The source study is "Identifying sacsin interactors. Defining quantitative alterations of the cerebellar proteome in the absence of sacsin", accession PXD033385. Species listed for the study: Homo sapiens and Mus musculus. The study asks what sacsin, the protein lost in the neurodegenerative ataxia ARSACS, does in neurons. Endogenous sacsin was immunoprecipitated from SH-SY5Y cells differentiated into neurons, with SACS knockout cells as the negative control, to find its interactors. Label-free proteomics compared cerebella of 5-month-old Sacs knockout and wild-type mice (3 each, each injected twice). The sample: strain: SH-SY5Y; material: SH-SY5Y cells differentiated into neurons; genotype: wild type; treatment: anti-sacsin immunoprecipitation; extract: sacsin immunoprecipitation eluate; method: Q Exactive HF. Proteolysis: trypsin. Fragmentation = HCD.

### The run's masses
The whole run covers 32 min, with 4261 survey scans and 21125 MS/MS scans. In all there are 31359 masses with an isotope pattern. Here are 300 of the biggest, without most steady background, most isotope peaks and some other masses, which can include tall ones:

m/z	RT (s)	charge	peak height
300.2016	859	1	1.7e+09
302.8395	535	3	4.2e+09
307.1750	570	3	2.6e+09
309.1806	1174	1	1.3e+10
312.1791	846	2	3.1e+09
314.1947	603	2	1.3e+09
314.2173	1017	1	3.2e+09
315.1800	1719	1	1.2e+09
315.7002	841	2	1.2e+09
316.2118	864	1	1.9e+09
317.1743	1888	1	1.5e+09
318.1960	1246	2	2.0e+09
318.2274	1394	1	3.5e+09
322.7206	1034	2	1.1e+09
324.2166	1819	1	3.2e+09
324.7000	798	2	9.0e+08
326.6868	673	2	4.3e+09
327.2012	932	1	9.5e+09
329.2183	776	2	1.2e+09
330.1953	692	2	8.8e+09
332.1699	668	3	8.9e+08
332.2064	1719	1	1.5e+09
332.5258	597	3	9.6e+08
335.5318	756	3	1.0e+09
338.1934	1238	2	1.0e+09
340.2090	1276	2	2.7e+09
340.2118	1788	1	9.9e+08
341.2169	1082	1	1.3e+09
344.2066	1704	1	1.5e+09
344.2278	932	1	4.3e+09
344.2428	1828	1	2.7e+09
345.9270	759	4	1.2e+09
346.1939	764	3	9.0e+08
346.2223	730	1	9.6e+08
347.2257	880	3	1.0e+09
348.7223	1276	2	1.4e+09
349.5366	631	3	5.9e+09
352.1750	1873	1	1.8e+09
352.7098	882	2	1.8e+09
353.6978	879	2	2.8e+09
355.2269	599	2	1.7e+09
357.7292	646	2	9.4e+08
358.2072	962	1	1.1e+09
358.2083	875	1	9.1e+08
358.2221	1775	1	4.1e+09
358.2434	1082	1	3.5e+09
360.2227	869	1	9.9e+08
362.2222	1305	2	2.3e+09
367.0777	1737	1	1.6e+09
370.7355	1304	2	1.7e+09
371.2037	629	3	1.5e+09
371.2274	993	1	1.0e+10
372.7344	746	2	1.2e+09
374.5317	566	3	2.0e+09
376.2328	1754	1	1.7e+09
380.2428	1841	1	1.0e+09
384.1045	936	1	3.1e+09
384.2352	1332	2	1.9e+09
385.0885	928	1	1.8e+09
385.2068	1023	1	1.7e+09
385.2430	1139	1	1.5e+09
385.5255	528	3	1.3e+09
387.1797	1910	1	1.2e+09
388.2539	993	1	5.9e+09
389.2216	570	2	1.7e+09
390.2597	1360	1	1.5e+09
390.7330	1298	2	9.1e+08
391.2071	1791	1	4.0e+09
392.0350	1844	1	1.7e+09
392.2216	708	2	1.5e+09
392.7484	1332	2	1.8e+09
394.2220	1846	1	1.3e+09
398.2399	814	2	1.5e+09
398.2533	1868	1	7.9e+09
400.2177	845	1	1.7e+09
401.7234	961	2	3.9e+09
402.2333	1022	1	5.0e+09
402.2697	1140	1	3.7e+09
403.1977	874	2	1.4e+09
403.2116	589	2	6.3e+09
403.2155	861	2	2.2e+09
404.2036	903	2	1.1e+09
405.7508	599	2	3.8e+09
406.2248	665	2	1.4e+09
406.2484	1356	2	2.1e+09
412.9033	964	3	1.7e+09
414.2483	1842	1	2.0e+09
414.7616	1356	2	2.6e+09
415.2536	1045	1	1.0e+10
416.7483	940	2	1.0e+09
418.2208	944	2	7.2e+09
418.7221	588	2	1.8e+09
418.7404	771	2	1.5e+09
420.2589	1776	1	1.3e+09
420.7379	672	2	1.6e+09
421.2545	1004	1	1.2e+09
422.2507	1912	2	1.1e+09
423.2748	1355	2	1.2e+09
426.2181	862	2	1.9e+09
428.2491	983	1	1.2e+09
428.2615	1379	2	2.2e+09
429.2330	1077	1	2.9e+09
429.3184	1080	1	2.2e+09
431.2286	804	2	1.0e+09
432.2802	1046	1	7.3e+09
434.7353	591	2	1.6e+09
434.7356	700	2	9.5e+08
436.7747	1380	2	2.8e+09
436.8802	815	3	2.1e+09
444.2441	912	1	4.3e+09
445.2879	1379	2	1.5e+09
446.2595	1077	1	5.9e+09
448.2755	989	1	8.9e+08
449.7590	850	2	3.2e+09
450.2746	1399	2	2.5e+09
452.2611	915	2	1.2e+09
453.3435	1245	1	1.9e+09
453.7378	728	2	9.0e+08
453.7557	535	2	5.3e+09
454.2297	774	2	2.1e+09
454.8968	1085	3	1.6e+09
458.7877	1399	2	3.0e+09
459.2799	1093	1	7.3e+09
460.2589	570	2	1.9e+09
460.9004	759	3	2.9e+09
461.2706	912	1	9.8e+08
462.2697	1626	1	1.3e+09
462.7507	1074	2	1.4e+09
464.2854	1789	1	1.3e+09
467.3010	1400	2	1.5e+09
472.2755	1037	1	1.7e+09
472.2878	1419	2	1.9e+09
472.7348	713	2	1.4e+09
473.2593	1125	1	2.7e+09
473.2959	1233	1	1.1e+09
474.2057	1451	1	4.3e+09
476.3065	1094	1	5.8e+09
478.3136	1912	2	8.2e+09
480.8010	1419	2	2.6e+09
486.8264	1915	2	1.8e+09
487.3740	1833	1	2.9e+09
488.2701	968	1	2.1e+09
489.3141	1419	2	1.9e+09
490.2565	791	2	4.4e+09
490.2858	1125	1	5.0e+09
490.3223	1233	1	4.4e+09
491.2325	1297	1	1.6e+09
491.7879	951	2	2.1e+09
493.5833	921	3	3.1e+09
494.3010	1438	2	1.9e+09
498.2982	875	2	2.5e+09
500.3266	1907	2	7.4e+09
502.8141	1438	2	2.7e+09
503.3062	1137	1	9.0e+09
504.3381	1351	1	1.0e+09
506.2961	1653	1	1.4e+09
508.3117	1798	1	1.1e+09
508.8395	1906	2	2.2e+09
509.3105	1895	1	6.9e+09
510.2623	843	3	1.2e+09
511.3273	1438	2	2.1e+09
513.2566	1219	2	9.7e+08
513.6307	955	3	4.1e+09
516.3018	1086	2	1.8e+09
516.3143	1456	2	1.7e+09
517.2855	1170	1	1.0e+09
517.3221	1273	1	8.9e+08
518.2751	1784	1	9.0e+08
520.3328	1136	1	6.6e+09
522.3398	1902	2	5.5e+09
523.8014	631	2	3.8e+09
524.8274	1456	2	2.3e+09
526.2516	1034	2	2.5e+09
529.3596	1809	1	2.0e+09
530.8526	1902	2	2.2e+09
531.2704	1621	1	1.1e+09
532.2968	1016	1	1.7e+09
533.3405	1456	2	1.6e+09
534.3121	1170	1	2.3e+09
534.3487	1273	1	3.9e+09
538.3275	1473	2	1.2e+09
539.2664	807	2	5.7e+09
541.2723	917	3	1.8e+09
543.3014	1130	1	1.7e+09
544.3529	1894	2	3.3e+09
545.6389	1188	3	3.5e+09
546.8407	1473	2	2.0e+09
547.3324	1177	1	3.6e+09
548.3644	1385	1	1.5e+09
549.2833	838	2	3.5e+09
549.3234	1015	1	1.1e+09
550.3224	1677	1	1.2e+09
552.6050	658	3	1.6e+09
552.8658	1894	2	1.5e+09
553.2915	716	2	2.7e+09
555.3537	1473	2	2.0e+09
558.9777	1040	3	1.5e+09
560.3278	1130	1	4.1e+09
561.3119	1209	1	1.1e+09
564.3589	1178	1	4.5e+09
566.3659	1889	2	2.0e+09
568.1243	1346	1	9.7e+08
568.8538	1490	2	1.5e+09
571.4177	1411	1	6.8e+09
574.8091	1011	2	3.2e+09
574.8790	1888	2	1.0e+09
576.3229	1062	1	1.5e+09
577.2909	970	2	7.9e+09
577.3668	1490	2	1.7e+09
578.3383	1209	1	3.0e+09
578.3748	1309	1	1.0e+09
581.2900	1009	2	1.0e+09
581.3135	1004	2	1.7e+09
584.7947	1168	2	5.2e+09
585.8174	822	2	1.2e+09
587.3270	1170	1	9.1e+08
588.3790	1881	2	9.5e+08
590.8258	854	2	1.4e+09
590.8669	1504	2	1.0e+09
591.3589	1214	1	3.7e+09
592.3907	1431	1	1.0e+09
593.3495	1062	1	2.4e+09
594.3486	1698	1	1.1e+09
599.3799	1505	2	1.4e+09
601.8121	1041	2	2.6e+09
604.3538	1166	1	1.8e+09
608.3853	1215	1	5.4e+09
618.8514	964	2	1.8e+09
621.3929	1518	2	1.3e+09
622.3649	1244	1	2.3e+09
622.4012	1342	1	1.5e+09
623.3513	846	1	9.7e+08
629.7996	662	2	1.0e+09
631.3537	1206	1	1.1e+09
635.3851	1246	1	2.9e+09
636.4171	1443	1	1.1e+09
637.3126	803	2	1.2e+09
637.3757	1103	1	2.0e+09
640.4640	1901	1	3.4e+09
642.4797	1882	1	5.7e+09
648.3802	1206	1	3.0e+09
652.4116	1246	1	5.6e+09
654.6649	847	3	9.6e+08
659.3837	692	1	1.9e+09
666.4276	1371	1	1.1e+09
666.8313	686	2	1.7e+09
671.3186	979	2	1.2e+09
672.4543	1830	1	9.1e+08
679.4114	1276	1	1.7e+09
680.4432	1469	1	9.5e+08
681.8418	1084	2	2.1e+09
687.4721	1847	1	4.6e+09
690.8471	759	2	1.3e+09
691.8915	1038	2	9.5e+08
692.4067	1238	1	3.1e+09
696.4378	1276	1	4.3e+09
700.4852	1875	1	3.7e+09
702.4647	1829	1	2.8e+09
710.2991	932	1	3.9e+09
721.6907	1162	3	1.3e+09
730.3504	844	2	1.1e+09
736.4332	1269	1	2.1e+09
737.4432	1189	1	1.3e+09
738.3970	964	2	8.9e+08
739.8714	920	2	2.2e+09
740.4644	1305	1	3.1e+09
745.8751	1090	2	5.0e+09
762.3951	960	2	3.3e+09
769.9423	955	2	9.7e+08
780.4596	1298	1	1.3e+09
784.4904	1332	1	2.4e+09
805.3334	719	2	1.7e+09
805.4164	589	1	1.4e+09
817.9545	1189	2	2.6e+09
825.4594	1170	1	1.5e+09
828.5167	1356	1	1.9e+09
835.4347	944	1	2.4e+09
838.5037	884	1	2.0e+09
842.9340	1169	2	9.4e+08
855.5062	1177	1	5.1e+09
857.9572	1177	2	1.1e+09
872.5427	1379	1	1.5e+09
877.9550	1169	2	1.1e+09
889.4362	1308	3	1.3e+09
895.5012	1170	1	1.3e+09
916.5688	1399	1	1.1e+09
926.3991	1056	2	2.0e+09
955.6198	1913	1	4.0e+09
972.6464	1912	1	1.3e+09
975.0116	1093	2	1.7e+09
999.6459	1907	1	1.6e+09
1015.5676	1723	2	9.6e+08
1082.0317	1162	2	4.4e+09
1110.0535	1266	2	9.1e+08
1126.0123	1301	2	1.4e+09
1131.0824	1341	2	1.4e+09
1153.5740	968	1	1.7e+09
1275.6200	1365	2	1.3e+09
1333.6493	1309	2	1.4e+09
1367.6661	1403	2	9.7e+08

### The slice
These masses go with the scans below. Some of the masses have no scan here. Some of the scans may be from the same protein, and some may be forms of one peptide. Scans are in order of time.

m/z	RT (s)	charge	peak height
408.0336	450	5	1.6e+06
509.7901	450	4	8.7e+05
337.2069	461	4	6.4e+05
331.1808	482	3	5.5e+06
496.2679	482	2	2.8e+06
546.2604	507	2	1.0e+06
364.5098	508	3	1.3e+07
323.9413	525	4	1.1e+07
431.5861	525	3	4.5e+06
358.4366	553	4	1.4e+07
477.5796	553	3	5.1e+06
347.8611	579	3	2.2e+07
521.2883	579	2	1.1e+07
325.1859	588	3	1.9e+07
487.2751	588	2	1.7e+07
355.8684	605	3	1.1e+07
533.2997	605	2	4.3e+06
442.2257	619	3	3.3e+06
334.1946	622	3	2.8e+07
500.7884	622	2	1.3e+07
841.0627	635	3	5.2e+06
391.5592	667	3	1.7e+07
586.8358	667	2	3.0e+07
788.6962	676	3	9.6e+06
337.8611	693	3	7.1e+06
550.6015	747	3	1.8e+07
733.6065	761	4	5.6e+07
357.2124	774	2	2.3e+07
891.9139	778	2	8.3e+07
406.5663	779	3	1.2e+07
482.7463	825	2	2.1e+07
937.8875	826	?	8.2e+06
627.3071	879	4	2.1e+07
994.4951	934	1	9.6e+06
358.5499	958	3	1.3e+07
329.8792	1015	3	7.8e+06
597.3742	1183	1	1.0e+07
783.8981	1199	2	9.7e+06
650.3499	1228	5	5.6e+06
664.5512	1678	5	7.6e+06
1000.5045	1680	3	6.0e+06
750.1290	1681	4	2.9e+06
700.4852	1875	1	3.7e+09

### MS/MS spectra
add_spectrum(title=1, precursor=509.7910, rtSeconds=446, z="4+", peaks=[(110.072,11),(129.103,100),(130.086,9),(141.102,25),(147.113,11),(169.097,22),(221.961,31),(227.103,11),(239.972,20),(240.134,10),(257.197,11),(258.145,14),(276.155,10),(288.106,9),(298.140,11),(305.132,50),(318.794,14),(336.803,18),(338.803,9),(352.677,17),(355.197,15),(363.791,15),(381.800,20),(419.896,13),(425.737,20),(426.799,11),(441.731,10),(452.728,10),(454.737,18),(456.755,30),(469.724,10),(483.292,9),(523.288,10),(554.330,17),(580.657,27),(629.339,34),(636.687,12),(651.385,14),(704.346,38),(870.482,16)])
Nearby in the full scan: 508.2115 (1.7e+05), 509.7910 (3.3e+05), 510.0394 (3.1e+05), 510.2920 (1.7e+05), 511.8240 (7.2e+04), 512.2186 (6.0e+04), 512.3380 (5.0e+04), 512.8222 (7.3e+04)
Assignments:
- y1 +K, 147.11
- y2 +E, 276.16
- y6, 704.35
- y6++, 352.68
- y11++, 629.34
- y11+++, 419.90
- y15++, 870.48
- y15+++, 580.66
- y17+++ +PA, 636.69
- b5, 523.29
- b6 +K, 651.39
- y1-H2O, 129.10
- y1-NH3, 130.09
- y2-H2O, 258.15
- internal-APE, 298.14
- internal-PEK, 355.20
- internal-PEKK, 483.29
- internal-PAEKK, 554.33
Assignment: KPAPEKKPAEKKPTTEEK 0.90

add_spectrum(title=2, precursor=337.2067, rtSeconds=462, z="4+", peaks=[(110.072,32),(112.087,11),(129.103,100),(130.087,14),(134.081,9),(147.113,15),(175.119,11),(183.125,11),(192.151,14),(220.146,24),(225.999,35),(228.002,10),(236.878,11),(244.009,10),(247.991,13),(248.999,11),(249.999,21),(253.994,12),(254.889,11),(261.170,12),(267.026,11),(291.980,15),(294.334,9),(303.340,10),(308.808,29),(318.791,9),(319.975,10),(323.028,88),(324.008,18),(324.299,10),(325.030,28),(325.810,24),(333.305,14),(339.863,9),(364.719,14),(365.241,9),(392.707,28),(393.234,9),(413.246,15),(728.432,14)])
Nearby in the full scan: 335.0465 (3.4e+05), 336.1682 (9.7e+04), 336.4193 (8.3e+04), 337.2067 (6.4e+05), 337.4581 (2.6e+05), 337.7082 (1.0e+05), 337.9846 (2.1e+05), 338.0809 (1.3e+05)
Assignments:
- y1 +K, 147.11
- y6, 728.43
- y6++, 364.72
- y7++ +P, 413.25
- b3 +RVH, 393.23
- b4++ +K, 261.17
- y1-H2O, 129.10
- y1-NH3, 130.09
- a3, 365.24
- immonium H, 110.07
- immonium R-NH3, 112.09
Assignment: RVHKPPKVQEK 0.90

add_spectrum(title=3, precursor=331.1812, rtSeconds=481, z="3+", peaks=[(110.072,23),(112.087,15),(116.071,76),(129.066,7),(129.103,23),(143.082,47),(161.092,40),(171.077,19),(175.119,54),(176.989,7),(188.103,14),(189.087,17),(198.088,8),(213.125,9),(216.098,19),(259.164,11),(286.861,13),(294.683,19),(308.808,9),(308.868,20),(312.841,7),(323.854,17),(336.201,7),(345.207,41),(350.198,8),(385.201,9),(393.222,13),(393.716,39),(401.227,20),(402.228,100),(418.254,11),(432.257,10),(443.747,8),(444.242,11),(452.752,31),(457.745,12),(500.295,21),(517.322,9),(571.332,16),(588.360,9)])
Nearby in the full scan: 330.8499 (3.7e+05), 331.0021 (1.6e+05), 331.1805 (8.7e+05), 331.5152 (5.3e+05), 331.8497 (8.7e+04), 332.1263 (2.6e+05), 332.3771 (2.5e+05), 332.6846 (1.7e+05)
Assignments:
- y1 +R, 175.12
- y3 +SR, 418.25
- y4 +V, 517.32
- y4++, 259.16
- y5 +A, 588.36
- y5++, 294.68
- y6++ +T, 345.21
- y7++ +N, 402.23
- y8++ +T, 452.75
- b2 +ST, 189.09
- y3-NH3, 401.23
- y4-NH3, 500.30
- y5-NH3, 571.33
- y6-H2O++, 336.20
- y7-H2O++, 393.22
- y7-NH3++, 393.72
- y8-H2O++, 443.75
- y8-NH3++, 444.24
- b2-H2O, 171.08
- a2, 161.09
- internal-TN-CO, 188.10
- internal-TN-H2O, 198.09
- internal-TN, 216.10
- immonium R-NH3, 112.09
Assignment: STNTAVSRR 0.99

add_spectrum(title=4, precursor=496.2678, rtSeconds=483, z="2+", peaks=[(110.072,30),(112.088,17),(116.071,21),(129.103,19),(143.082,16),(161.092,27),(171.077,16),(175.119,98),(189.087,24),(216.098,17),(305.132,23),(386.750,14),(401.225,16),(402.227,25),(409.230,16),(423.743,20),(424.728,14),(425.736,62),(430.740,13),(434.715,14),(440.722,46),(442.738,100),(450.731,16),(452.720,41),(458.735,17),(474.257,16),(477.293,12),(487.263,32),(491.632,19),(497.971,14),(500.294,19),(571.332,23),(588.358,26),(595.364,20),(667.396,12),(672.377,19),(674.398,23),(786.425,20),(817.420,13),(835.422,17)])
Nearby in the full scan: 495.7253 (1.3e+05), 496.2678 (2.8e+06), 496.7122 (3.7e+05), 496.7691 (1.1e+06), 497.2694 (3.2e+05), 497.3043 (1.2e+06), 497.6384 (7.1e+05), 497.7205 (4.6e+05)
The same neutral mass as scan 3, at another charge and at about the same time. The peaks in common include that scan's b2, y1, y5 and y7++.
Assignments:
- y1 +R, 175.12
- y5, 588.36
- y7++ +NT, 402.23
- b2 +ST, 189.09
- b8, 817.42
- y3-NH3, 401.23
- y4-NH3, 500.29
- y5-NH3, 571.33
- y6-NH3, 672.38
- y7-NH3, 786.43
- b2-H2O, 171.08
- a2, 161.09
- precursor-H2O++, 487.26
- immonium R-NH3, 112.09
Assignment: STNTAVSRR 0.90

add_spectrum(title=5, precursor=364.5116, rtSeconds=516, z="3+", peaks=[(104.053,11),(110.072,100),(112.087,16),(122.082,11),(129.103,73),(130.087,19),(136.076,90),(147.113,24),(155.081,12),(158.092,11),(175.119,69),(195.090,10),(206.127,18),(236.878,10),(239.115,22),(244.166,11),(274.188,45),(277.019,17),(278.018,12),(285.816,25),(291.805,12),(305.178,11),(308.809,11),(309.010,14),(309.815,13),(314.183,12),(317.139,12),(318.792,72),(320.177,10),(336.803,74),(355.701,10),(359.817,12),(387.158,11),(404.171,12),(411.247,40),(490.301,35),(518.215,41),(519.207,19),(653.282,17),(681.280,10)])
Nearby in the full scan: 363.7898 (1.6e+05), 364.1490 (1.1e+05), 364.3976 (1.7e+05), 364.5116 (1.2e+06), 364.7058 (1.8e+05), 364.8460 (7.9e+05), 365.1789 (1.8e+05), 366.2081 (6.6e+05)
Assignments:
- y1 +R, 175.12
- y2 +V, 274.19
- y3 +H, 411.25
- y3++, 206.13
- b2 +RC(+57.02), 317.14
- b3 +S, 404.17
- b4 +N, 518.22
- b5 +Y, 681.28
- y1-NH3, 158.09
- a5, 653.28
- immonium H, 110.07
- immonium R-NH3, 112.09
- immonium Y, 136.08
Assignment: RC(+57.02)SNYHVR 0.99

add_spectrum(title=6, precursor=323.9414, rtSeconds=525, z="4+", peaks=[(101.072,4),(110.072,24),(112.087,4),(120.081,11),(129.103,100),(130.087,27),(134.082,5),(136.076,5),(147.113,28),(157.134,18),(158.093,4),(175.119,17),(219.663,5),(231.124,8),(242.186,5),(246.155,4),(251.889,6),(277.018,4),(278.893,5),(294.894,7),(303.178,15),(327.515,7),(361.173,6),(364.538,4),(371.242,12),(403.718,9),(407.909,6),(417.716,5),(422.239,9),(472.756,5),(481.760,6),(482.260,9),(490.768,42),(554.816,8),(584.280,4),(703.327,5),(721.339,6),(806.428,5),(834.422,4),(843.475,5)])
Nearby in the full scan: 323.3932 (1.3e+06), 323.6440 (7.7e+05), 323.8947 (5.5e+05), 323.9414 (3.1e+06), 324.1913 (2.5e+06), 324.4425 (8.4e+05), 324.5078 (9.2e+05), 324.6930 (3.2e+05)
Assignments:
- y1 +K, 147.11
- y7, 843.48
- y7++, 422.24
- y8++ +H, 490.77
- y8+++, 327.52
- y9++ +K, 554.82
- y10+++ +L, 407.91
- y1-H2O, 129.10
- y1-NH3, 130.09
- y2-H2O, 242.19
- y8-H2O++, 481.76
- y8-NH3++, 482.26
- a2, 157.13
- immonium H, 110.07
- immonium R-NH3, 112.09
Assignment: ALKHERPNSIK 0.99

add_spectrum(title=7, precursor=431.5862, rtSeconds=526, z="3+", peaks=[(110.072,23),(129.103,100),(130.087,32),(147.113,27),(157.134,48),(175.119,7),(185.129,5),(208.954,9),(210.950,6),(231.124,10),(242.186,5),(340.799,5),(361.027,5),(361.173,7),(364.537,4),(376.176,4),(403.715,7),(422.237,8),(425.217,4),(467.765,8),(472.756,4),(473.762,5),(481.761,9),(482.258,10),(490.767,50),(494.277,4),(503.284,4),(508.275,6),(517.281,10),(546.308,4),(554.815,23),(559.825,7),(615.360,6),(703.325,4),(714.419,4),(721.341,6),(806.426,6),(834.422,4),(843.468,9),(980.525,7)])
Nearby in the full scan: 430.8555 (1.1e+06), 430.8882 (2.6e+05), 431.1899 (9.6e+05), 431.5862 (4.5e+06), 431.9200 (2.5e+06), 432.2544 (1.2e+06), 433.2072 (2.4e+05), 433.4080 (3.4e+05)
The same neutral mass as scan 6, in a different charge state and at about the same time. The peaks in common include that scan's y1, y7, y7++, y8++ and y9++.
Assignments:
- y1 +K, 147.11
- y6, 714.42
- y7 +E, 843.47
- y7++, 422.24
- y8 +H, 980.53
- y8++, 490.77
- y9++ +K, 554.82
- b2 +AL, 185.13
- b8++, 473.76
- b9++ +S, 517.28
- y1-H2O, 129.10
- y1-NH3, 130.09
- y2-H2O, 242.19
- y8-H2O++, 481.76
- y8-NH3++, 482.26
- y9-NH3++, 546.31
- b9-H2O++, 508.28
- a2, 157.13
- immonium H, 110.07
Assignment: ALKHERPNSIK 0.99

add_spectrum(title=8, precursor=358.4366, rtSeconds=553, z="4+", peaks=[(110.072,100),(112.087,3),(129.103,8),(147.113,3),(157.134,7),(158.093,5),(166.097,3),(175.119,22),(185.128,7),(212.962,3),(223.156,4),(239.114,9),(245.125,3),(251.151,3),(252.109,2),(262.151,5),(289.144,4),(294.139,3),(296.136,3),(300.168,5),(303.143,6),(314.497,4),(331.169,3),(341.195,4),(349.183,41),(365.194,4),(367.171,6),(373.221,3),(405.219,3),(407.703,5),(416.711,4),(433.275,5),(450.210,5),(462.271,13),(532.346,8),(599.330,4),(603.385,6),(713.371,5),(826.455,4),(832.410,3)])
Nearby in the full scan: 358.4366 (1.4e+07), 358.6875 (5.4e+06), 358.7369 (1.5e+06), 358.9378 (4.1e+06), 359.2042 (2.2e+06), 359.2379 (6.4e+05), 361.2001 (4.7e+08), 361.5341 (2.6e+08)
Assignments:
- y1 +R, 175.12
- y2 +S, 262.15
- y3 +S, 349.18
- y4 +L, 462.27
- y5 +H, 599.33
- y5++, 300.17
- y6 +N, 713.37
- y7 +L, 826.46
- b2 +HT, 239.11
- b3 +G, 296.14
- b4 +A, 367.17
- b6++ +TH, 303.14
- b8 +LN, 832.41
- b8++, 416.71
- y1-NH3, 158.09
- y2-NH3, 245.13
- y3-H2O, 331.17
- y7-NH3++, 405.22
- b5-H2O, 450.21
- b6-H2O++, 294.14
- b8-H2O++, 407.70
- internal-HL-CO, 223.16
- internal-HL, 251.15
- internal-NH, 252.11
- internal-HLN, 365.19
- immonium H, 110.07
- immonium R-NH3, 112.09
Assignment: HTGATHLNHLSSR 0.99

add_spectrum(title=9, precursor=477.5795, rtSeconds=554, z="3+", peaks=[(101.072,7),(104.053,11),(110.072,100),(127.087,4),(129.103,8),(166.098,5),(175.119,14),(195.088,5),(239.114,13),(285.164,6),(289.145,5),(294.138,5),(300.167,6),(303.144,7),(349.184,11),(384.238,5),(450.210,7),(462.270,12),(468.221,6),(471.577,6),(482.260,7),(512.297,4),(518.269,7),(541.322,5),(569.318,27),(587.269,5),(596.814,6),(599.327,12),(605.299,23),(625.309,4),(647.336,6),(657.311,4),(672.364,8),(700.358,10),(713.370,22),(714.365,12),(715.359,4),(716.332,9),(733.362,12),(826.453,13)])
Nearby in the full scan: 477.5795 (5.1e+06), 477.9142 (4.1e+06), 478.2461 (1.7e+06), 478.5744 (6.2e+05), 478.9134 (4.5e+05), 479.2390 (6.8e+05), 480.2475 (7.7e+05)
The same neutral mass as scan 8, at another charge and at about the same time. Recurring here: scan 8's b6++, y1, y3, y4, y5, y5++, y6 and y7.
Assignments:
- y1 +R, 175.12
- y3 +SS, 349.18
- y4 +L, 462.27
- y5 +H, 599.33
- y5++, 300.17
- y6 +N, 713.37
- y7 +L, 826.45
- y8++ +H, 482.26
- y11++ +GAT, 596.81
- y12++ +T, 647.34
- b2 +HT, 239.11
- b5 +GAT, 468.22
- b6++ +H, 303.14
- b5-H2O, 450.21
- b6-H2O, 587.27
- b6-H2O++, 294.14
- b7-H2O, 700.36
- precursor-H2O+++, 471.58
- immonium H, 110.07
Assignment: HTGATHLNHLSSR 0.99

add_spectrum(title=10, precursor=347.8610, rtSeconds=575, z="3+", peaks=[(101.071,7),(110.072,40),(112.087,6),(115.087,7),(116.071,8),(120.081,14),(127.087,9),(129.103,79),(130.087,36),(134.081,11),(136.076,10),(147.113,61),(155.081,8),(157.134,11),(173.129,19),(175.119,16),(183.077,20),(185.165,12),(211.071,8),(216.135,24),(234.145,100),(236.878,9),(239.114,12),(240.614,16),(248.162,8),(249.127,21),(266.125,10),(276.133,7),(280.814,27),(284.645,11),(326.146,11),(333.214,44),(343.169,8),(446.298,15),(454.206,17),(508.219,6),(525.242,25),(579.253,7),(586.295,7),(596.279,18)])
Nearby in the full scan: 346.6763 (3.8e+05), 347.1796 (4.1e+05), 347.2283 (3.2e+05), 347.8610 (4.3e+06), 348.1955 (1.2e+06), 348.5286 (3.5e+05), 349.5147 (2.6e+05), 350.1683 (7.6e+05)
Assignments:
- y1 +K, 147.11
- y2 +S, 234.15
- y3 +V, 333.21
- y4 +I, 446.30
- b3 +STH, 326.15
- b4 +Q, 454.21
- b5 +A, 525.24
- b6 +A, 596.28
- y1-H2O, 129.10
- y1-NH3, 130.09
- y2-H2O, 216.14
- b5-NH3, 508.22
- b6-NH3, 579.25
- internal-TH, 239.11
- internal-HQ, 266.13
- immonium Q, 101.07
- immonium H, 110.07
Assignment: STHQAAIVSK 0.99

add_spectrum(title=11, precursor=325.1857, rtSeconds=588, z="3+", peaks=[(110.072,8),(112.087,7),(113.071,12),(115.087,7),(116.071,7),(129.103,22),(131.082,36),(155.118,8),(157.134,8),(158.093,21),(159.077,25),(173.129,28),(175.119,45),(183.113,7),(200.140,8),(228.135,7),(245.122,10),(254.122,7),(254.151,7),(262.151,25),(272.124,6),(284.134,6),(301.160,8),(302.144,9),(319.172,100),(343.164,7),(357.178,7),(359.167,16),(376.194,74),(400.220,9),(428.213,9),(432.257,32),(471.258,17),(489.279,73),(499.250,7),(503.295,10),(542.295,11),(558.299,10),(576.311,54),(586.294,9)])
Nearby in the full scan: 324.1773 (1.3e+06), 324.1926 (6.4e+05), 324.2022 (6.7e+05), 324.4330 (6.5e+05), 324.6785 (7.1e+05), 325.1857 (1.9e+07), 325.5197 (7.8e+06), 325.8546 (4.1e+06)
Assignments:
- y1 +R, 175.12
- y2 +S, 262.15
- y3 +G, 319.17
- y4 +L, 432.26
- y5 +A, 503.30
- b2 +AK, 200.14
- b4 +EA, 400.22
- b5 +A, 471.26
- b6 +A, 542.30
- y1-NH3, 158.09
- y2-NH3, 245.12
- y3-H2O, 301.16
- y3-NH3, 302.14
- b2-NH3, 183.11
- internal-EAA, 272.12
- internal-EAAA, 343.16
- immonium R-NH3, 112.09
Assignment: AKEAAALGSR 0.99

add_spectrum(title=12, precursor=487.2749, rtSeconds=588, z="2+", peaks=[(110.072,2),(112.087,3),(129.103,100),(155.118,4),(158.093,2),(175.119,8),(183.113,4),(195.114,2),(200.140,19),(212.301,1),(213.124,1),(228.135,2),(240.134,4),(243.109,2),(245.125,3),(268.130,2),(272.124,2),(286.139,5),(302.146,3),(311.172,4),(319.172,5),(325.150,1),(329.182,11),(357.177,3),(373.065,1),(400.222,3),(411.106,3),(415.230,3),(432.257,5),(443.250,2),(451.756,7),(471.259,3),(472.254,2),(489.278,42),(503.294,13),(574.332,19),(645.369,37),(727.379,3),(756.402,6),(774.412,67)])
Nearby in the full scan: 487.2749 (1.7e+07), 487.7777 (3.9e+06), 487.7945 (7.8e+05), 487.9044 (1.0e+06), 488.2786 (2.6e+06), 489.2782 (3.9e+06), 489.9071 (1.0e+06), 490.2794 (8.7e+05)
Same neutral mass as scan 11, at another charge and at about the same time. Recurring here: that scan's b2, b4, b5, y1, y3, y4 and y5.
Assignments:
- y1 +R, 175.12
- y3 +GS, 319.17
- y4 +L, 432.26
- y5 +A, 503.29
- y6 +A, 574.33
- y7 +A, 645.37
- y8 +E, 774.41
- y9++ +K, 451.76
- b2 +AK, 200.14
- b3 +E, 329.18
- b4 +A, 400.22
- b5 +A, 471.26
- y1-NH3, 158.09
- y2-NH3, 245.13
- y3-NH3, 302.15
- y4-NH3, 415.23
- y8-H2O, 756.40
- b2-NH3, 183.11
- b3-H2O, 311.17
- internal-EAA, 272.12
- immonium R-NH3, 112.09
Assignment: AKEAAALGSR 0.99

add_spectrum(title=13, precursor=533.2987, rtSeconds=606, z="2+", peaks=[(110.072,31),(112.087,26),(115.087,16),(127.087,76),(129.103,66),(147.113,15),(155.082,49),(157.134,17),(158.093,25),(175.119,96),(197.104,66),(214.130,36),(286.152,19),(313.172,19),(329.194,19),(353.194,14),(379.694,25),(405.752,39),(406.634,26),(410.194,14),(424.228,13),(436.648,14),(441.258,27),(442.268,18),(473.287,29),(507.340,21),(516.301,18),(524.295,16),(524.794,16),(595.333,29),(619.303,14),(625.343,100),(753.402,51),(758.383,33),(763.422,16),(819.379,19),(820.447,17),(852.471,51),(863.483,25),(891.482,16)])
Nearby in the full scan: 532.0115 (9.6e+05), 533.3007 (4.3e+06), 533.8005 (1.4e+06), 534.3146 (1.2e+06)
Assignments:
- y1 +R, 175.12
- y7, 625.34
- y7++, 313.17
- y9 +GA, 753.40
- y10 +V, 852.47
- b2 +GR, 214.13
- b5 +VGA, 441.26
- b7 +PG, 595.33
- b9 +PA, 763.42
- b10 +G, 820.45
- b11 +A, 891.48
- y1-NH3, 158.09
- y3-NH3, 286.15
- b2-NH3, 197.10
- b4-NH3, 353.19
- b5-NH3, 424.23
- a11, 863.48
- precursor-H2O++, 524.30
- internal-PG-CO, 127.09
- internal-PG, 155.08
- immonium R-NH3, 112.09
- precursor-H2O++ M+1, 524.79
Assignment: GRVGAPGPAGAR 0.99

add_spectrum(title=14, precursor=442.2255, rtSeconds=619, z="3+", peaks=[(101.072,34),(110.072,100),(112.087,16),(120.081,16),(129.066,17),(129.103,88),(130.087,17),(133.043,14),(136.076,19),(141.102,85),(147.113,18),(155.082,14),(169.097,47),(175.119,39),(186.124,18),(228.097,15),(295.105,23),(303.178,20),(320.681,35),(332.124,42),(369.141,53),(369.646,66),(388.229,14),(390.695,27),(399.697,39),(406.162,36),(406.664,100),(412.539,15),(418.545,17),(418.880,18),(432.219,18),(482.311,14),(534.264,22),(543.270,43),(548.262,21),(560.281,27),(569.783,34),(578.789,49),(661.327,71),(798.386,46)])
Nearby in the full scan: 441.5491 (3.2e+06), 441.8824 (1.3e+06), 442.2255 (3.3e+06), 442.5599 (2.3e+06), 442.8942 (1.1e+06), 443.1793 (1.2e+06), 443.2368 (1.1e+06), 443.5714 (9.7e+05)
Assignments:
- y1 +R, 175.12
- y3 +AG, 303.18
- y4 +E, 432.22
- y5 +Q, 560.28
- y6 +T, 661.33
- y7 +H, 798.39
- y7++, 399.70
- y10++ +SSL, 543.27
- y11++ +A, 578.79
- y12+++ +P, 418.55
- b2 +AP, 169.10
- y7-H2O++, 390.70
- y10-H2O++, 534.26
- y11-H2O++, 569.78
- a2, 141.10
- internal-AG, 129.07
- immonium Q, 101.07
- immonium H, 110.07
- immonium R-NH3, 112.09
- y12+++ M+1, 418.88
Assignment: APASSLHTQEAGR 0.99

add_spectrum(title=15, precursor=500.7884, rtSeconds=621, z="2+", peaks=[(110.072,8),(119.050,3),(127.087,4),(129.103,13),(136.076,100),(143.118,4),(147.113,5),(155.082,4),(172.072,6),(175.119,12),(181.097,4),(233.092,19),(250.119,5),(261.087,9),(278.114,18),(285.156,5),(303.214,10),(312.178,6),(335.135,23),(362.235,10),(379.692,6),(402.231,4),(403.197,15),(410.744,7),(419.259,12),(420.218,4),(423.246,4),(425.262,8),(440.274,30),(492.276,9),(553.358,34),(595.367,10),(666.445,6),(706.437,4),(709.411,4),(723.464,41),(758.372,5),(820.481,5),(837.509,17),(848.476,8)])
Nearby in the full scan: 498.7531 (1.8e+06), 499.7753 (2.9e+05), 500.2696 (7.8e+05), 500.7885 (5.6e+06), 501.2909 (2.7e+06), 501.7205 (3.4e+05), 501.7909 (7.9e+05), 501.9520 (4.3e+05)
Assignments:
- y1 +K, 147.11
- y2 +R, 303.21
- y3 +H, 440.27
- y4 +I, 553.36
- y5 +L, 666.45
- y6 +G, 723.46
- y6++, 362.24
- y7 +N, 837.51
- y7++, 419.26
- b2 +YN, 278.11
- b3 +G, 335.14
- y1-H2O, 129.10
- y3-NH3, 423.25
- y6-NH3, 706.44
- y7-NH3, 820.48
- y7-NH3++, 410.74
- b2-NH3, 261.09
- a2, 250.12
- precursor-NH3++, 492.28
- internal-NG, 172.07
- internal-NGL, 285.16
- immonium H, 110.07
- immonium Y, 136.08
Assignment: YNGLIHRK 0.99

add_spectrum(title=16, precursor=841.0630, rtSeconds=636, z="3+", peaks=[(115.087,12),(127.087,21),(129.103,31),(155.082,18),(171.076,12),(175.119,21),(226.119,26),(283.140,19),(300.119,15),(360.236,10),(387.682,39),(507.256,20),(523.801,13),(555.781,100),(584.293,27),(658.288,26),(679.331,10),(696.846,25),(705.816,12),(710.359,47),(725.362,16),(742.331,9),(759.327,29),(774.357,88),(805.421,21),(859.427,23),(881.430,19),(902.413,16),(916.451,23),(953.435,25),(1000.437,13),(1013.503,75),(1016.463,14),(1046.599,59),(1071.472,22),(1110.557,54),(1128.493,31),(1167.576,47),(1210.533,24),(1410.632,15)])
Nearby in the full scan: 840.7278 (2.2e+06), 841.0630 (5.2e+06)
Assignments:
- y1 +R, 175.12
- y3 +GK, 360.24
- y8, 859.43
- y9 +G, 916.45
- y10 +P, 1013.50
- y10++, 507.26
- y11 +P, 1110.56
- y11++, 555.78
- y12 +G, 1167.58
- y12++, 584.29
- y14++ +PQ, 696.85
- y15++ +G, 725.36
- y19++, 881.43
- b8, 759.33
- b11 +PGS, 1000.44
- b12 +A, 1071.47
- b13 +G, 1128.49
- b16 +PQG, 1410.63
- b16++, 705.82
- b23++, 1016.46
- internal-PG-CO, 127.09
- internal-PG, 155.08
- internal-PQ, 226.12
- internal-GPQ, 283.14
Assignment: GESGNKGEPGSAGPQGPPGPSGEEGKR via the M+1 peak 0.90

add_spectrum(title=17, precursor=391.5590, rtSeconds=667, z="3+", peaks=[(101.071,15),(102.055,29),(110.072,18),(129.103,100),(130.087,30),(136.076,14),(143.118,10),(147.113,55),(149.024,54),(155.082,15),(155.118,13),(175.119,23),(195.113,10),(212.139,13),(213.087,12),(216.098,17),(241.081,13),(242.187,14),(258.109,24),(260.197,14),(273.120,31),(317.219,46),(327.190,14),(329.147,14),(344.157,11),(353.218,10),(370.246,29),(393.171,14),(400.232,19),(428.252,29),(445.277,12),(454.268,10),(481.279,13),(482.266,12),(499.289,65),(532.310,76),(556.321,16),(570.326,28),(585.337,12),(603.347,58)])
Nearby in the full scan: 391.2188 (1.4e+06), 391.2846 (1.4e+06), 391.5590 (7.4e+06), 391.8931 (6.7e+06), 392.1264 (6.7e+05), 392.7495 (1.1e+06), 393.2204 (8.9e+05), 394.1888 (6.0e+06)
Assignments:
- y1 +K, 147.11
- y2 +L, 260.20
- y3 +G, 317.22
- y4 +Q, 445.28
- y5 +S, 532.31
- y6 +A, 603.35
- b2 +KI, 242.19
- b3 +Q, 370.25
- b4 +E, 499.29
- b5 +A, 570.33
- y1-H2O, 129.10
- y1-NH3, 130.09
- y4-NH3, 428.25
- y6-H2O, 585.34
- b3-NH3, 353.22
- b4-H2O, 481.28
- b4-NH3, 482.27
- internal-SQ, 216.10
- internal-QE, 258.11
- internal-SQG, 273.12
- internal-QEA, 329.15
- internal-ASQG, 344.16
- immonium Q, 101.07
- immonium E, 102.06
Assignment: KIQEAASQGLK 0.99

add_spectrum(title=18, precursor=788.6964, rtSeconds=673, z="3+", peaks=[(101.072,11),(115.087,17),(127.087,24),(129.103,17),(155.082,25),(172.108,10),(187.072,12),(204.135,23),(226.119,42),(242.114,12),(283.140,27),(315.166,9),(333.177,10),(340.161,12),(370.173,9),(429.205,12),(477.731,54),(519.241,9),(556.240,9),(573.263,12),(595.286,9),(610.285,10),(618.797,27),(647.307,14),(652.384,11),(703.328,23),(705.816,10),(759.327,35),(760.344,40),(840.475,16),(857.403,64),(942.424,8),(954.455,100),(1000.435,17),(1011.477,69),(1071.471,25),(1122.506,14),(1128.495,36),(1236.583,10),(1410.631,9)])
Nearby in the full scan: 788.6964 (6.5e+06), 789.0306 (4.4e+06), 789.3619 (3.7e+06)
Assignments:
- y2 +GK, 204.14
- y3 +E, 333.18
- y5 +GE, 519.24
- y7 +PS, 703.33
- y8 +G, 760.34
- y9 +P, 857.40
- y9++, 429.21
- y10 +P, 954.46
- y10++, 477.73
- y11 +G, 1011.48
- y13 +PQ, 1236.58
- y13++, 618.80
- y14++ +G, 647.31
- b2 +GE, 187.07
- b6, 573.26
- b8 +GE, 759.33
- b11 +PGS, 1000.44
- b12 +A, 1071.47
- b13 +G, 1128.50
- b16 +PQG, 1410.63
- b16++, 705.82
- y1-H2O, 129.10
- y3-H2O, 315.17
- y12-NH3, 1122.51
- y13-NH3++, 610.29
- b6-NH3, 556.24
- internal-PG-CO, 127.09
- internal-PG, 155.08
- internal-PQ, 226.12
- internal-PGS, 242.11
- internal-GPQ, 283.14
- internal-GPQG, 340.16
- internal-PGSAG, 370.17
- immonium Q, 101.07
Assignment: GESGNKGEPGSAGPQGPPGPSGEEGK 0.99

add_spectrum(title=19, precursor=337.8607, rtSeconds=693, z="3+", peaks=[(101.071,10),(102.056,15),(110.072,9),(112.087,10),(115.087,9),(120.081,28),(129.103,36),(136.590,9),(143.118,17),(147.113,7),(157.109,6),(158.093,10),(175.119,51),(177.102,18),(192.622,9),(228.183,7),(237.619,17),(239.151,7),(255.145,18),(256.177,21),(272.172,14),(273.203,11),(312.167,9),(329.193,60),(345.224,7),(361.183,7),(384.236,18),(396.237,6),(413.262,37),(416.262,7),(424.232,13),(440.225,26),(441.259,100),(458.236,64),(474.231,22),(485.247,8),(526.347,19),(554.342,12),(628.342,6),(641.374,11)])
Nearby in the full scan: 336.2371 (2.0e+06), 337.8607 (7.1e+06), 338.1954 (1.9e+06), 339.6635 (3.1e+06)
Assignments:
- y1 +R, 175.12
- y2 +P, 272.17
- y2++, 136.59
- y3 +G, 329.19
- y4 +E, 458.24
- y6 +GL, 628.34
- b2 +RV, 256.18
- b3 +Q, 384.24
- b3++, 192.62
- b4 +G, 441.26
- b5 +L, 554.34
- y1-H2O, 157.11
- y1-NH3, 158.09
- y2-NH3, 255.15
- y3-NH3, 312.17
- y4-H2O, 440.23
- b2-NH3, 239.15
- b2-NH3++, 120.08
- b4-NH3, 424.23
- a2, 228.18
- a4, 413.26
- a5, 526.35
- immonium Q, 101.07
- immonium E, 102.06
- immonium R-NH3, 112.09
Assignment: RVQGLEGPR 0.99

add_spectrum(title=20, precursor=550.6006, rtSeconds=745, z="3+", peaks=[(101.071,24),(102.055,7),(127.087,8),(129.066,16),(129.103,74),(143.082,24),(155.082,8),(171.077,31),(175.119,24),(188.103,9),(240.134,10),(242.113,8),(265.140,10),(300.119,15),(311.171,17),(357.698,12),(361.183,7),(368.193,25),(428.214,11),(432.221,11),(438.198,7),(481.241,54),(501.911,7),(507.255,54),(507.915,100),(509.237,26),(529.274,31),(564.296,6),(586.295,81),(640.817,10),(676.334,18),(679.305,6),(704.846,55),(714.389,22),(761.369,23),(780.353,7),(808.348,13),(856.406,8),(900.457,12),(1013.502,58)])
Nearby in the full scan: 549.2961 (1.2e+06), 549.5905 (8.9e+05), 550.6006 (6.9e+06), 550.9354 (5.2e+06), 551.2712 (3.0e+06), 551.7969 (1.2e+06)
Assignments:
- y7++, 432.22
- b10, 1013.50
- y1-H2O, 129.10
- b3-H2O, 240.13
- immonium Q, 101.07
- immonium E, 102.06
Assignment: GSIGENQVEVMVEEK via the M+2 peak 0.25; else GSIGEN(+0.98)QVEVMVEEK via the M+1 peak 0.10; else GSGC(+57.02)RAGTGARGAGAEGR via the M+2 peak 0.05

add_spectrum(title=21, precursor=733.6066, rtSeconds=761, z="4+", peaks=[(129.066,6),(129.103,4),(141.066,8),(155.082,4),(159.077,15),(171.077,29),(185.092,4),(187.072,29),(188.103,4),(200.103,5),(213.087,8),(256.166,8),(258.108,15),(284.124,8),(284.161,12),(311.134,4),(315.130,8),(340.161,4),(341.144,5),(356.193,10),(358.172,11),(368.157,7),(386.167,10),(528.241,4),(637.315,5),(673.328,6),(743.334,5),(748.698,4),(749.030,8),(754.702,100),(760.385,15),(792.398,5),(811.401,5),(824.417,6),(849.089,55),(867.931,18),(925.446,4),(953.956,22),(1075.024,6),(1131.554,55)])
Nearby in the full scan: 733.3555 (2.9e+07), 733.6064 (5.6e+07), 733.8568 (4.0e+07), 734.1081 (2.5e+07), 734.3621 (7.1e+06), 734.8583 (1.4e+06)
Assignments: -
Assignment: not identified

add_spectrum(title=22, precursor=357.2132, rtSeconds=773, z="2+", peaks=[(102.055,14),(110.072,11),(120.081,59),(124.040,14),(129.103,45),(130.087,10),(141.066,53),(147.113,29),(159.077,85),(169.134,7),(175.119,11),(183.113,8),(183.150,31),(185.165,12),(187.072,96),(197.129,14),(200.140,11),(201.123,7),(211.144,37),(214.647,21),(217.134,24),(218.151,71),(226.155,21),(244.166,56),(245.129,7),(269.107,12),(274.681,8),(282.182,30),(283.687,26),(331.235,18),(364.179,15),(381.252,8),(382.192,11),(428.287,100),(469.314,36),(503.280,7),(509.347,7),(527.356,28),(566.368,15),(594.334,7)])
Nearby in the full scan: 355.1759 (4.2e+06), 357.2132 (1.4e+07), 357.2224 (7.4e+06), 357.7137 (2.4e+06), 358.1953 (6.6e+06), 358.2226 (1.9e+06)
Assignments:
- y1 +K, 147.11
- y2 +A, 218.15
- y3 +L, 331.24
- y4 +P, 428.29
- y4++, 214.65
- y5 +V, 527.36
- b2 +GE, 187.07
- y1-H2O, 129.10
- y1-NH3, 130.09
- y2-H2O, 200.14
- y2-NH3, 201.12
- a2, 159.08
- internal-VP-CO, 169.13
- internal-PL-CO, 183.15
- internal-VP, 197.13
- internal-PL, 211.14
- internal-PLA, 282.18
- internal-VPLA, 381.25
- immonium E, 102.06
Assignment: GEVPLAK 0.99

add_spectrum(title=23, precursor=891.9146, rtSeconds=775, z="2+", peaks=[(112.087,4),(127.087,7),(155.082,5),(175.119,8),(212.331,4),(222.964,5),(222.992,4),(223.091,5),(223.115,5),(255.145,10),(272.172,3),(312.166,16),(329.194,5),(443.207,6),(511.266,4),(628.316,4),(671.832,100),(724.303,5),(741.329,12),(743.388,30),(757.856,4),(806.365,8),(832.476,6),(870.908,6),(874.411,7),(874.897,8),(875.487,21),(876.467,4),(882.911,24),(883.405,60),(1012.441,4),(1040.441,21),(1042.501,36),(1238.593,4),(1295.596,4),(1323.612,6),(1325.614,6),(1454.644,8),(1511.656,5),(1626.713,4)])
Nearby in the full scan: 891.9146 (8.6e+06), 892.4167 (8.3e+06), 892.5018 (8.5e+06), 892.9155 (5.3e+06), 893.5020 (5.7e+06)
Assignments: -
Assignment: unidentified

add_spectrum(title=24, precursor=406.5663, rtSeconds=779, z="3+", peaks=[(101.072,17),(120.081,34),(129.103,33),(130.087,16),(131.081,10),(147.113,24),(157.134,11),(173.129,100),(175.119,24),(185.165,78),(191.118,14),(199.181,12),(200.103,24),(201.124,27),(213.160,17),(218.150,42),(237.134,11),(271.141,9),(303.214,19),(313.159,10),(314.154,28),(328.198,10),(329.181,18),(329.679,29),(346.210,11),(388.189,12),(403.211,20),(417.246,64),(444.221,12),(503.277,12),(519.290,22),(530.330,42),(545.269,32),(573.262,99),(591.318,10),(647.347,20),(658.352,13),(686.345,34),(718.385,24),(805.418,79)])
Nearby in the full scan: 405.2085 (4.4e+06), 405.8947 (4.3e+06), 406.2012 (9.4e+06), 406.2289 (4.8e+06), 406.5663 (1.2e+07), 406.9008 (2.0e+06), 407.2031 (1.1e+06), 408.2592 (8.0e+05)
Assignments:
- y1 +R, 175.12
- y2 +K, 303.21
- y4 +SE, 519.29
- y5 +Q, 647.35
- y6 +A, 718.39
- y7 +S, 805.42
- y7++, 403.21
- b2 +LV, 213.16
- a2, 185.17
- immonium Q, 101.07
Assignment: LVSLSAQSEKR 0.99

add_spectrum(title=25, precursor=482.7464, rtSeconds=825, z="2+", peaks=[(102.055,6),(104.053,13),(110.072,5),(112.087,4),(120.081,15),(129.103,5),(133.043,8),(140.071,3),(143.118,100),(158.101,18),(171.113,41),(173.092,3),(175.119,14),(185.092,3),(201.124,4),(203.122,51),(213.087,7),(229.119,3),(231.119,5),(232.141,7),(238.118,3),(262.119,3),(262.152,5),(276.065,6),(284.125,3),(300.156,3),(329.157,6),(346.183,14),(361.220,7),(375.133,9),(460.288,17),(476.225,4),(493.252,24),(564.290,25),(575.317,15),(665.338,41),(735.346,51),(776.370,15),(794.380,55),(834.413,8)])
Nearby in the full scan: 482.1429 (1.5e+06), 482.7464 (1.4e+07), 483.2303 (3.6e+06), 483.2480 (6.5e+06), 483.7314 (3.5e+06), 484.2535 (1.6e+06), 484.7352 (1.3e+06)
Assignments:
- y1 +R, 175.12
- y2 +G, 232.14
- y3 +N, 346.18
- y4 +F, 493.25
- y5 +A, 564.29
- y6 +T, 665.34
- y7 +E, 794.38
- b2 +AV, 171.11
- b3 +E, 300.16
- y3-NH3, 329.16
- y4-NH3, 476.23
- y7-H2O, 776.37
- a2, 143.12
- internal-TA, 173.09
- internal-VE-CO, 201.12
- internal-VE, 229.12
- internal-FN, 262.12
- immonium E, 102.06
- immonium R-NH3, 112.09
- immonium F, 120.08
Assignment: AVETAFNGR 0.99
Likely also present: MVC(+57.02)DVVSR (2+), giving b2 231.12, y2 262.15, y3 361.22, y4 460.29, y5 575.32, y6 735.35, y7 834.41

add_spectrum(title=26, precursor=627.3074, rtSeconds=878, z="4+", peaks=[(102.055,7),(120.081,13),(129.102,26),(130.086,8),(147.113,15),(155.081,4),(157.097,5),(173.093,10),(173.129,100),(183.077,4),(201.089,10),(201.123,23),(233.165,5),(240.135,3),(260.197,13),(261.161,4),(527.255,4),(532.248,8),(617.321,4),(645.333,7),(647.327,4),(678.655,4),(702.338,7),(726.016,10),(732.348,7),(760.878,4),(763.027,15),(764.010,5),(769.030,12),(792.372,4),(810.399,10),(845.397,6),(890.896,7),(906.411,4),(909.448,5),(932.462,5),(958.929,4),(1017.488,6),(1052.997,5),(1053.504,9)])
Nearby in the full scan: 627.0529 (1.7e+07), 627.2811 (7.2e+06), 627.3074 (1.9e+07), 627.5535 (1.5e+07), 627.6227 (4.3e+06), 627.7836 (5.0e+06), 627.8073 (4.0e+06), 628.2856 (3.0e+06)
Assignments: -
Assignment: none found

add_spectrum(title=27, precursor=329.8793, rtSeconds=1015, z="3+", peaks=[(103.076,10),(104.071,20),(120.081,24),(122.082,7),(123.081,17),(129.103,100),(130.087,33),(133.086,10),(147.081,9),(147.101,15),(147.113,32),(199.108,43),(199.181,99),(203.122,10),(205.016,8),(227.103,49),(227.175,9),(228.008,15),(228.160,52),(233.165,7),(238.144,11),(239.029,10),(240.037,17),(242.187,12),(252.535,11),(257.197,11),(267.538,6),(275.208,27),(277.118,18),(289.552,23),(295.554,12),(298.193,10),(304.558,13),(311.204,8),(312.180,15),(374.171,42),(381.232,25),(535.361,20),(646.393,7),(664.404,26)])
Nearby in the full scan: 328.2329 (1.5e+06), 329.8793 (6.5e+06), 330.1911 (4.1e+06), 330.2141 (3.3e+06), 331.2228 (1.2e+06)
Assignments:
- y1 +K, 147.11
- y2 +K, 275.21
- y4 +FI, 535.36
- y5 +E, 664.40
- y6++ +P, 381.23
- b2 +LI, 227.18
- y1-H2O, 129.10
- y1-NH3, 130.09
- y2-H2O, 257.20
- y5-H2O, 646.39
- a2, 199.18
- internal-PEF, 374.17
- immonium F, 120.08
Assignment: LIPEFIKK 0.99

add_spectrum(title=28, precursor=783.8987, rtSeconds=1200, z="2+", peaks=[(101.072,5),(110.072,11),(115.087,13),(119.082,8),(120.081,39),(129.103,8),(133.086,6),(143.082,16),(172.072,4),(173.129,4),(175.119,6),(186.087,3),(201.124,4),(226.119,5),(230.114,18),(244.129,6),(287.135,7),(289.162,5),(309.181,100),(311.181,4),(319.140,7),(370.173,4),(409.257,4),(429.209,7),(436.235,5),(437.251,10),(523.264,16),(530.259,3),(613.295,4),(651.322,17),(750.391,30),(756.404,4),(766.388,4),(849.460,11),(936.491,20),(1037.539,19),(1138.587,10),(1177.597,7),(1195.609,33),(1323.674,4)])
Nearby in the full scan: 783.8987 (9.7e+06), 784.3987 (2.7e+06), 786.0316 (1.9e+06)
Assignments:
- y1 +R, 175.12
- y2 +N, 289.16
- y3 +F, 436.24
- y4 +S, 523.26
- y5 +Q, 651.32
- y6 +V, 750.39
- y7 +V, 849.46
- y8 +S, 936.49
- y9 +T, 1037.54
- y10 +T, 1138.59
- y11 +G, 1195.61
- y12 +Q, 1323.67
- b1 +(+43.01)-V, 143.08
- b2 +T, 244.13
- b4 +QG, 429.21
- b5 +T, 530.26
- y11-H2O, 1177.60
- b2-H2O, 226.12
- b6-H2O, 613.30
- a1, 115.09
- internal-QG, 186.09
- internal-TQ, 230.11
- internal-TQG, 287.14
- immonium Q, 101.07
- immonium F, 120.08
Assignment: (+43.01)-VTQGTTSVVQSFNR 0.85

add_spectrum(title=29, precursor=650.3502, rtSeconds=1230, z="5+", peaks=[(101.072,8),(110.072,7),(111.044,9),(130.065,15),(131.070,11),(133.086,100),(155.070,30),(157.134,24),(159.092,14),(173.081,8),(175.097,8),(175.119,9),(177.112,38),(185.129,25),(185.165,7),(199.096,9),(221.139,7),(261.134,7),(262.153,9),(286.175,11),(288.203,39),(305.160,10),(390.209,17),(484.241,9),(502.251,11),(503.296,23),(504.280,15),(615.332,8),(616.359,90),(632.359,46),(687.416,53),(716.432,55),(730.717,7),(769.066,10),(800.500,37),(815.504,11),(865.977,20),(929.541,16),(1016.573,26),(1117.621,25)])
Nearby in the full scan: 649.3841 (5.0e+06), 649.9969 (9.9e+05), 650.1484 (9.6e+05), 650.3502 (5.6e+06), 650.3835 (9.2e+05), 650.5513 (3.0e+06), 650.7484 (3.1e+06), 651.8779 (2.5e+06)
Assignments:
- y1 +R, 175.12
- y2 +L, 288.20
- y4 +TD, 504.28
- y6 +VL, 716.43
- y7 +V, 815.50
- y11++, 615.33
- b17++, 865.98
- b21+++, 730.72
- immonium Q, 101.07
- immonium H, 110.07
- immonium W, 159.09
Assignment: TGLNALHQAVHPIHGLAWTDGNQVVLTDLR via the M+1 peak 0.90

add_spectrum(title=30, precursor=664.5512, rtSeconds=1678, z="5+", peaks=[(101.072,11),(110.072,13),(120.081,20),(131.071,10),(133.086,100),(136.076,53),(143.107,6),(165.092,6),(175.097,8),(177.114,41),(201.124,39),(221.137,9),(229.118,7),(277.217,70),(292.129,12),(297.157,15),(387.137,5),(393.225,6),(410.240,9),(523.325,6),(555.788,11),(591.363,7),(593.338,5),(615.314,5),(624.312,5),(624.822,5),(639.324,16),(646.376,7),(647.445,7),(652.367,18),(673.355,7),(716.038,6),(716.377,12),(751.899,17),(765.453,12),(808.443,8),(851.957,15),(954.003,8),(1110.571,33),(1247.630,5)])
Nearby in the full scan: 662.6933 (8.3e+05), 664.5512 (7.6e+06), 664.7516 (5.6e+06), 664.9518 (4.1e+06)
Assignments:
- y5, 639.32
- y9, 1110.57
- y9++, 555.79
- y10 +H, 1247.63
- y10++, 624.31
- y12++ +AL, 716.38
- y13++ +A, 751.90
- y14++ +L, 808.44
- y15++ +S, 851.96
- y17++ +GF, 954.00
- b2 +DL, 229.12
- y10-H2O++, 615.31
- a2, 201.12
- internal-YQ, 292.13
- internal-PAQ, 297.16
- internal-AALH, 393.23
- internal-LPAQ, 410.24
- internal-PAQLL, 523.33
- internal-PAQLLE, 652.37
- immonium Q, 101.07
- immonium H, 110.07
- immonium F, 120.08
- immonium Y, 136.08
Assignment: DLPAQLLELYQQGFSLAALHPFVQPTHER 0.90

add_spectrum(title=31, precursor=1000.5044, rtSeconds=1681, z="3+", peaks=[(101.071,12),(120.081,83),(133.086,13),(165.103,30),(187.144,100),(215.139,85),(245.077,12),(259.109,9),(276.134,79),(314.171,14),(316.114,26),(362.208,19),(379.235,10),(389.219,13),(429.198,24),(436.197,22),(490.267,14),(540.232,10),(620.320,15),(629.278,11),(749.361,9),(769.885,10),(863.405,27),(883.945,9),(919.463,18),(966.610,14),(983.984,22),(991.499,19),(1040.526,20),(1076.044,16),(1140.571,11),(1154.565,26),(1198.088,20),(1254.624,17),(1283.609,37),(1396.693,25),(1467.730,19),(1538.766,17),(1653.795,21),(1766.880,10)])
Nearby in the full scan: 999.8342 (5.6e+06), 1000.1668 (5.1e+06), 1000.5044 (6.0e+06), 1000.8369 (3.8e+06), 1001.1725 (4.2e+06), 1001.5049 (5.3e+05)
Assignments:
- y3 +TC(+57.02)R, 436.20
- y5 +AI, 620.32
- y6 +E, 749.36
- y7 +N, 863.41
- y8 +K, 991.50
- y9 +Y, 1154.57
- y10 +E, 1283.61
- y11 +I, 1396.69
- y12 +A, 1467.73
- y13 +A, 1538.77
- y13++, 769.89
- y14 +D, 1653.80
- y15 +L, 1766.88
- y15++, 883.95
- y16++ +A, 919.46
- y17++ +E, 983.98
- y18++ +I, 1040.53
- y19++ +A, 1076.04
- y20++ +E, 1140.57
- y21++ +D, 1198.09
- y22++ +L, 1254.62
- b2 +TL, 215.14
- b3 +F, 362.21
- b4 +Q, 490.27
- a2, 187.14
- internal-DE, 245.08
- internal-FQ, 276.13
- internal-EAI, 314.17
- internal-DEA, 316.11
- internal-LFQ, 389.22
- internal-LDEA, 429.20
- immonium Q, 101.07
- immonium F, 120.08
Assignment: TLFQLDEAIEALDAAIEYKNEAITC(+57.02)R via the M+2 peak 0.99

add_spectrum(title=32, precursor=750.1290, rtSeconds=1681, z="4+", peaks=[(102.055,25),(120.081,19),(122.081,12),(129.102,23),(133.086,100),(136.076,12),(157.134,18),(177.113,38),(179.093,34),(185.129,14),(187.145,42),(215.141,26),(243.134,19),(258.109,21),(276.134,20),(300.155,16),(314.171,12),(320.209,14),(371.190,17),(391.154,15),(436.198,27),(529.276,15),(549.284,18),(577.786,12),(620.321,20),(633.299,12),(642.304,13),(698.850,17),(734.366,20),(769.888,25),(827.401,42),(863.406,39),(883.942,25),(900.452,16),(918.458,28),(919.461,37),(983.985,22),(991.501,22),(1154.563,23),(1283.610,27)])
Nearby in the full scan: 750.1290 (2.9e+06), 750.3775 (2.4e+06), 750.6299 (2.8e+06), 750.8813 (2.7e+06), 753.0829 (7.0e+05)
Assignments:
- y3 +TC(+57.02)R, 436.20
- y4 +I, 549.28
- y5 +A, 620.32
- y7 +NE, 863.41
- y8 +K, 991.50
- y9 +Y, 1154.56
- y9++, 577.79
- y10 +E, 1283.61
- y10++, 642.30
- y11++ +I, 698.85
- y12++ +A, 734.37
- y13++ +A, 769.89
- y14++ +D, 827.40
- y15++ +L, 883.94
- y16++ +A, 919.46
- y17++ +E, 983.99
- b2 +TL, 215.14
- b8, 918.46
- y10-H2O++, 633.30
- b8-H2O, 900.45
- a2, 187.15
- internal-AI-CO, 157.13
- internal-AI, 185.13
- internal-IE, 243.13
- internal-DAA, 258.11
- internal-FQ, 276.13
- internal-ALD, 300.16
- internal-EAI, 314.17
- immonium E, 102.06
- immonium F, 120.08
- immonium Y, 136.08
Assignment: TLFQLDEAIEALDAAIEYKNEAITC(+57.02)R 0.99

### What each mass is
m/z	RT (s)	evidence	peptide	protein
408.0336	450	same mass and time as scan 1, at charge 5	KPAPEKKPAEKKPTTEEK	RPL4
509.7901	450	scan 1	KPAPEKKPAEKKPTTEEK	RPL4
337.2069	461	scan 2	RVHKPPKVQEK	ACTN4
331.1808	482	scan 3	STNTAVSRR	ARGLU1
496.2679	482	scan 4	STNTAVSRR	ARGLU1
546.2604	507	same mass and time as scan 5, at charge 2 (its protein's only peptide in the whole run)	RC(+57.02)SNYHVR	CILP2 (rests on one peptide)
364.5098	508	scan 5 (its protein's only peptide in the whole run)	RC(+57.02)SNYHVR	CILP2 (rests on one peptide)
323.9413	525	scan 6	ALKHERPNSIK	SACS
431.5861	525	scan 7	ALKHERPNSIK	SACS
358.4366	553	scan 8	HTGATHLNHLSSR	KIF7
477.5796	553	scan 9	HTGATHLNHLSSR	KIF7
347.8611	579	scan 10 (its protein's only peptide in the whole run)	STHQAAIVSK	CALD1 (rests on one peptide)
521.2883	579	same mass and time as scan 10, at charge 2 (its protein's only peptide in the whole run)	STHQAAIVSK	CALD1 (rests on one peptide)
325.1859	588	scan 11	AKEAAALGSR	ATP6V1G1
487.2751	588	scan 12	AKEAAALGSR	ATP6V1G1
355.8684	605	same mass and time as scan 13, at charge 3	GRVGAPGPAGAR	COL1A2
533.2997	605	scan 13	GRVGAPGPAGAR	COL1A2
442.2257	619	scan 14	APASSLHTQEAGR	SVIL
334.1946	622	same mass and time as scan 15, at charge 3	YNGLIHRK	RPL28
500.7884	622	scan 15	YNGLIHRK	RPL28
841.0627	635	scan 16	GESGNKGEPGSAGPQGPPGPSGEEGKR via the M+1 peak	COL1A2
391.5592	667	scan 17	KIQEAASQGLK	RFTN1
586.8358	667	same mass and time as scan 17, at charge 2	KIQEAASQGLK	RFTN1
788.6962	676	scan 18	GESGNKGEPGSAGPQGPPGPSGEEGK	COL1A2
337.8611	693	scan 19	RVQGLEGPR	NES
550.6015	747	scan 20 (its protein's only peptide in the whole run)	GSIGENQVEVMVEEK via the M+2 peak (only a guess)	CALD1, if the peptide is right (rests on one peptide)
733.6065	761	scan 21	unknown	-
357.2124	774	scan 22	GEVPLAK	RFTN1
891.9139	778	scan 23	unknown	-
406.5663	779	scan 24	LVSLSAQSEKR	KIF7
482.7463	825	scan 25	AVETAFNGR	EMILIN1
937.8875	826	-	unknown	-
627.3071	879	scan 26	unknown	-
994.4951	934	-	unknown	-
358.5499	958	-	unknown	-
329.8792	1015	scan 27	LIPEFIKK	RFTN1
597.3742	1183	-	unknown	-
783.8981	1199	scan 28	(+43.01)-VTQGTTSVVQSFNR	-
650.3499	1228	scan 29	TGLNALHQAVHPIHGLAWTDGNQVVLTDLR via the M+1 peak	WDCP
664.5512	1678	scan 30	DLPAQLLELYQQGFSLAALHPFVQPTHER	RFTN1
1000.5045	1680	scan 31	TLFQLDEAIEALDAAIEYKNEAITC(+57.02)R via the M+2 peak	KIF7
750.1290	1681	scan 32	TLFQLDEAIEALDAAIEYKNEAITC(+57.02)R	KIF7
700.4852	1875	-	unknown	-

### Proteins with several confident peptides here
- Scans 8, 9, 24, 31 and 32: 3 peptides of Kinesin-like protein KIF7 (KIF7, Q2M1P5). These scans cover residues 204-216, 810-820 and 1041-1066 of its 1343 residues.
- Scans 13, 16 and 18: 3 peptides of Collagen alpha-2(I) chain (COL1A2, P08123). These scans cover residues 223-234 and 355-381 of its 1366 residues.
- Scans 17, 22, 27 and 30: 4 peptides of Raftlin (RFTN1, Q14699). These scans cover residues 64-92, 140-157 and 229-235 of its 578 residues.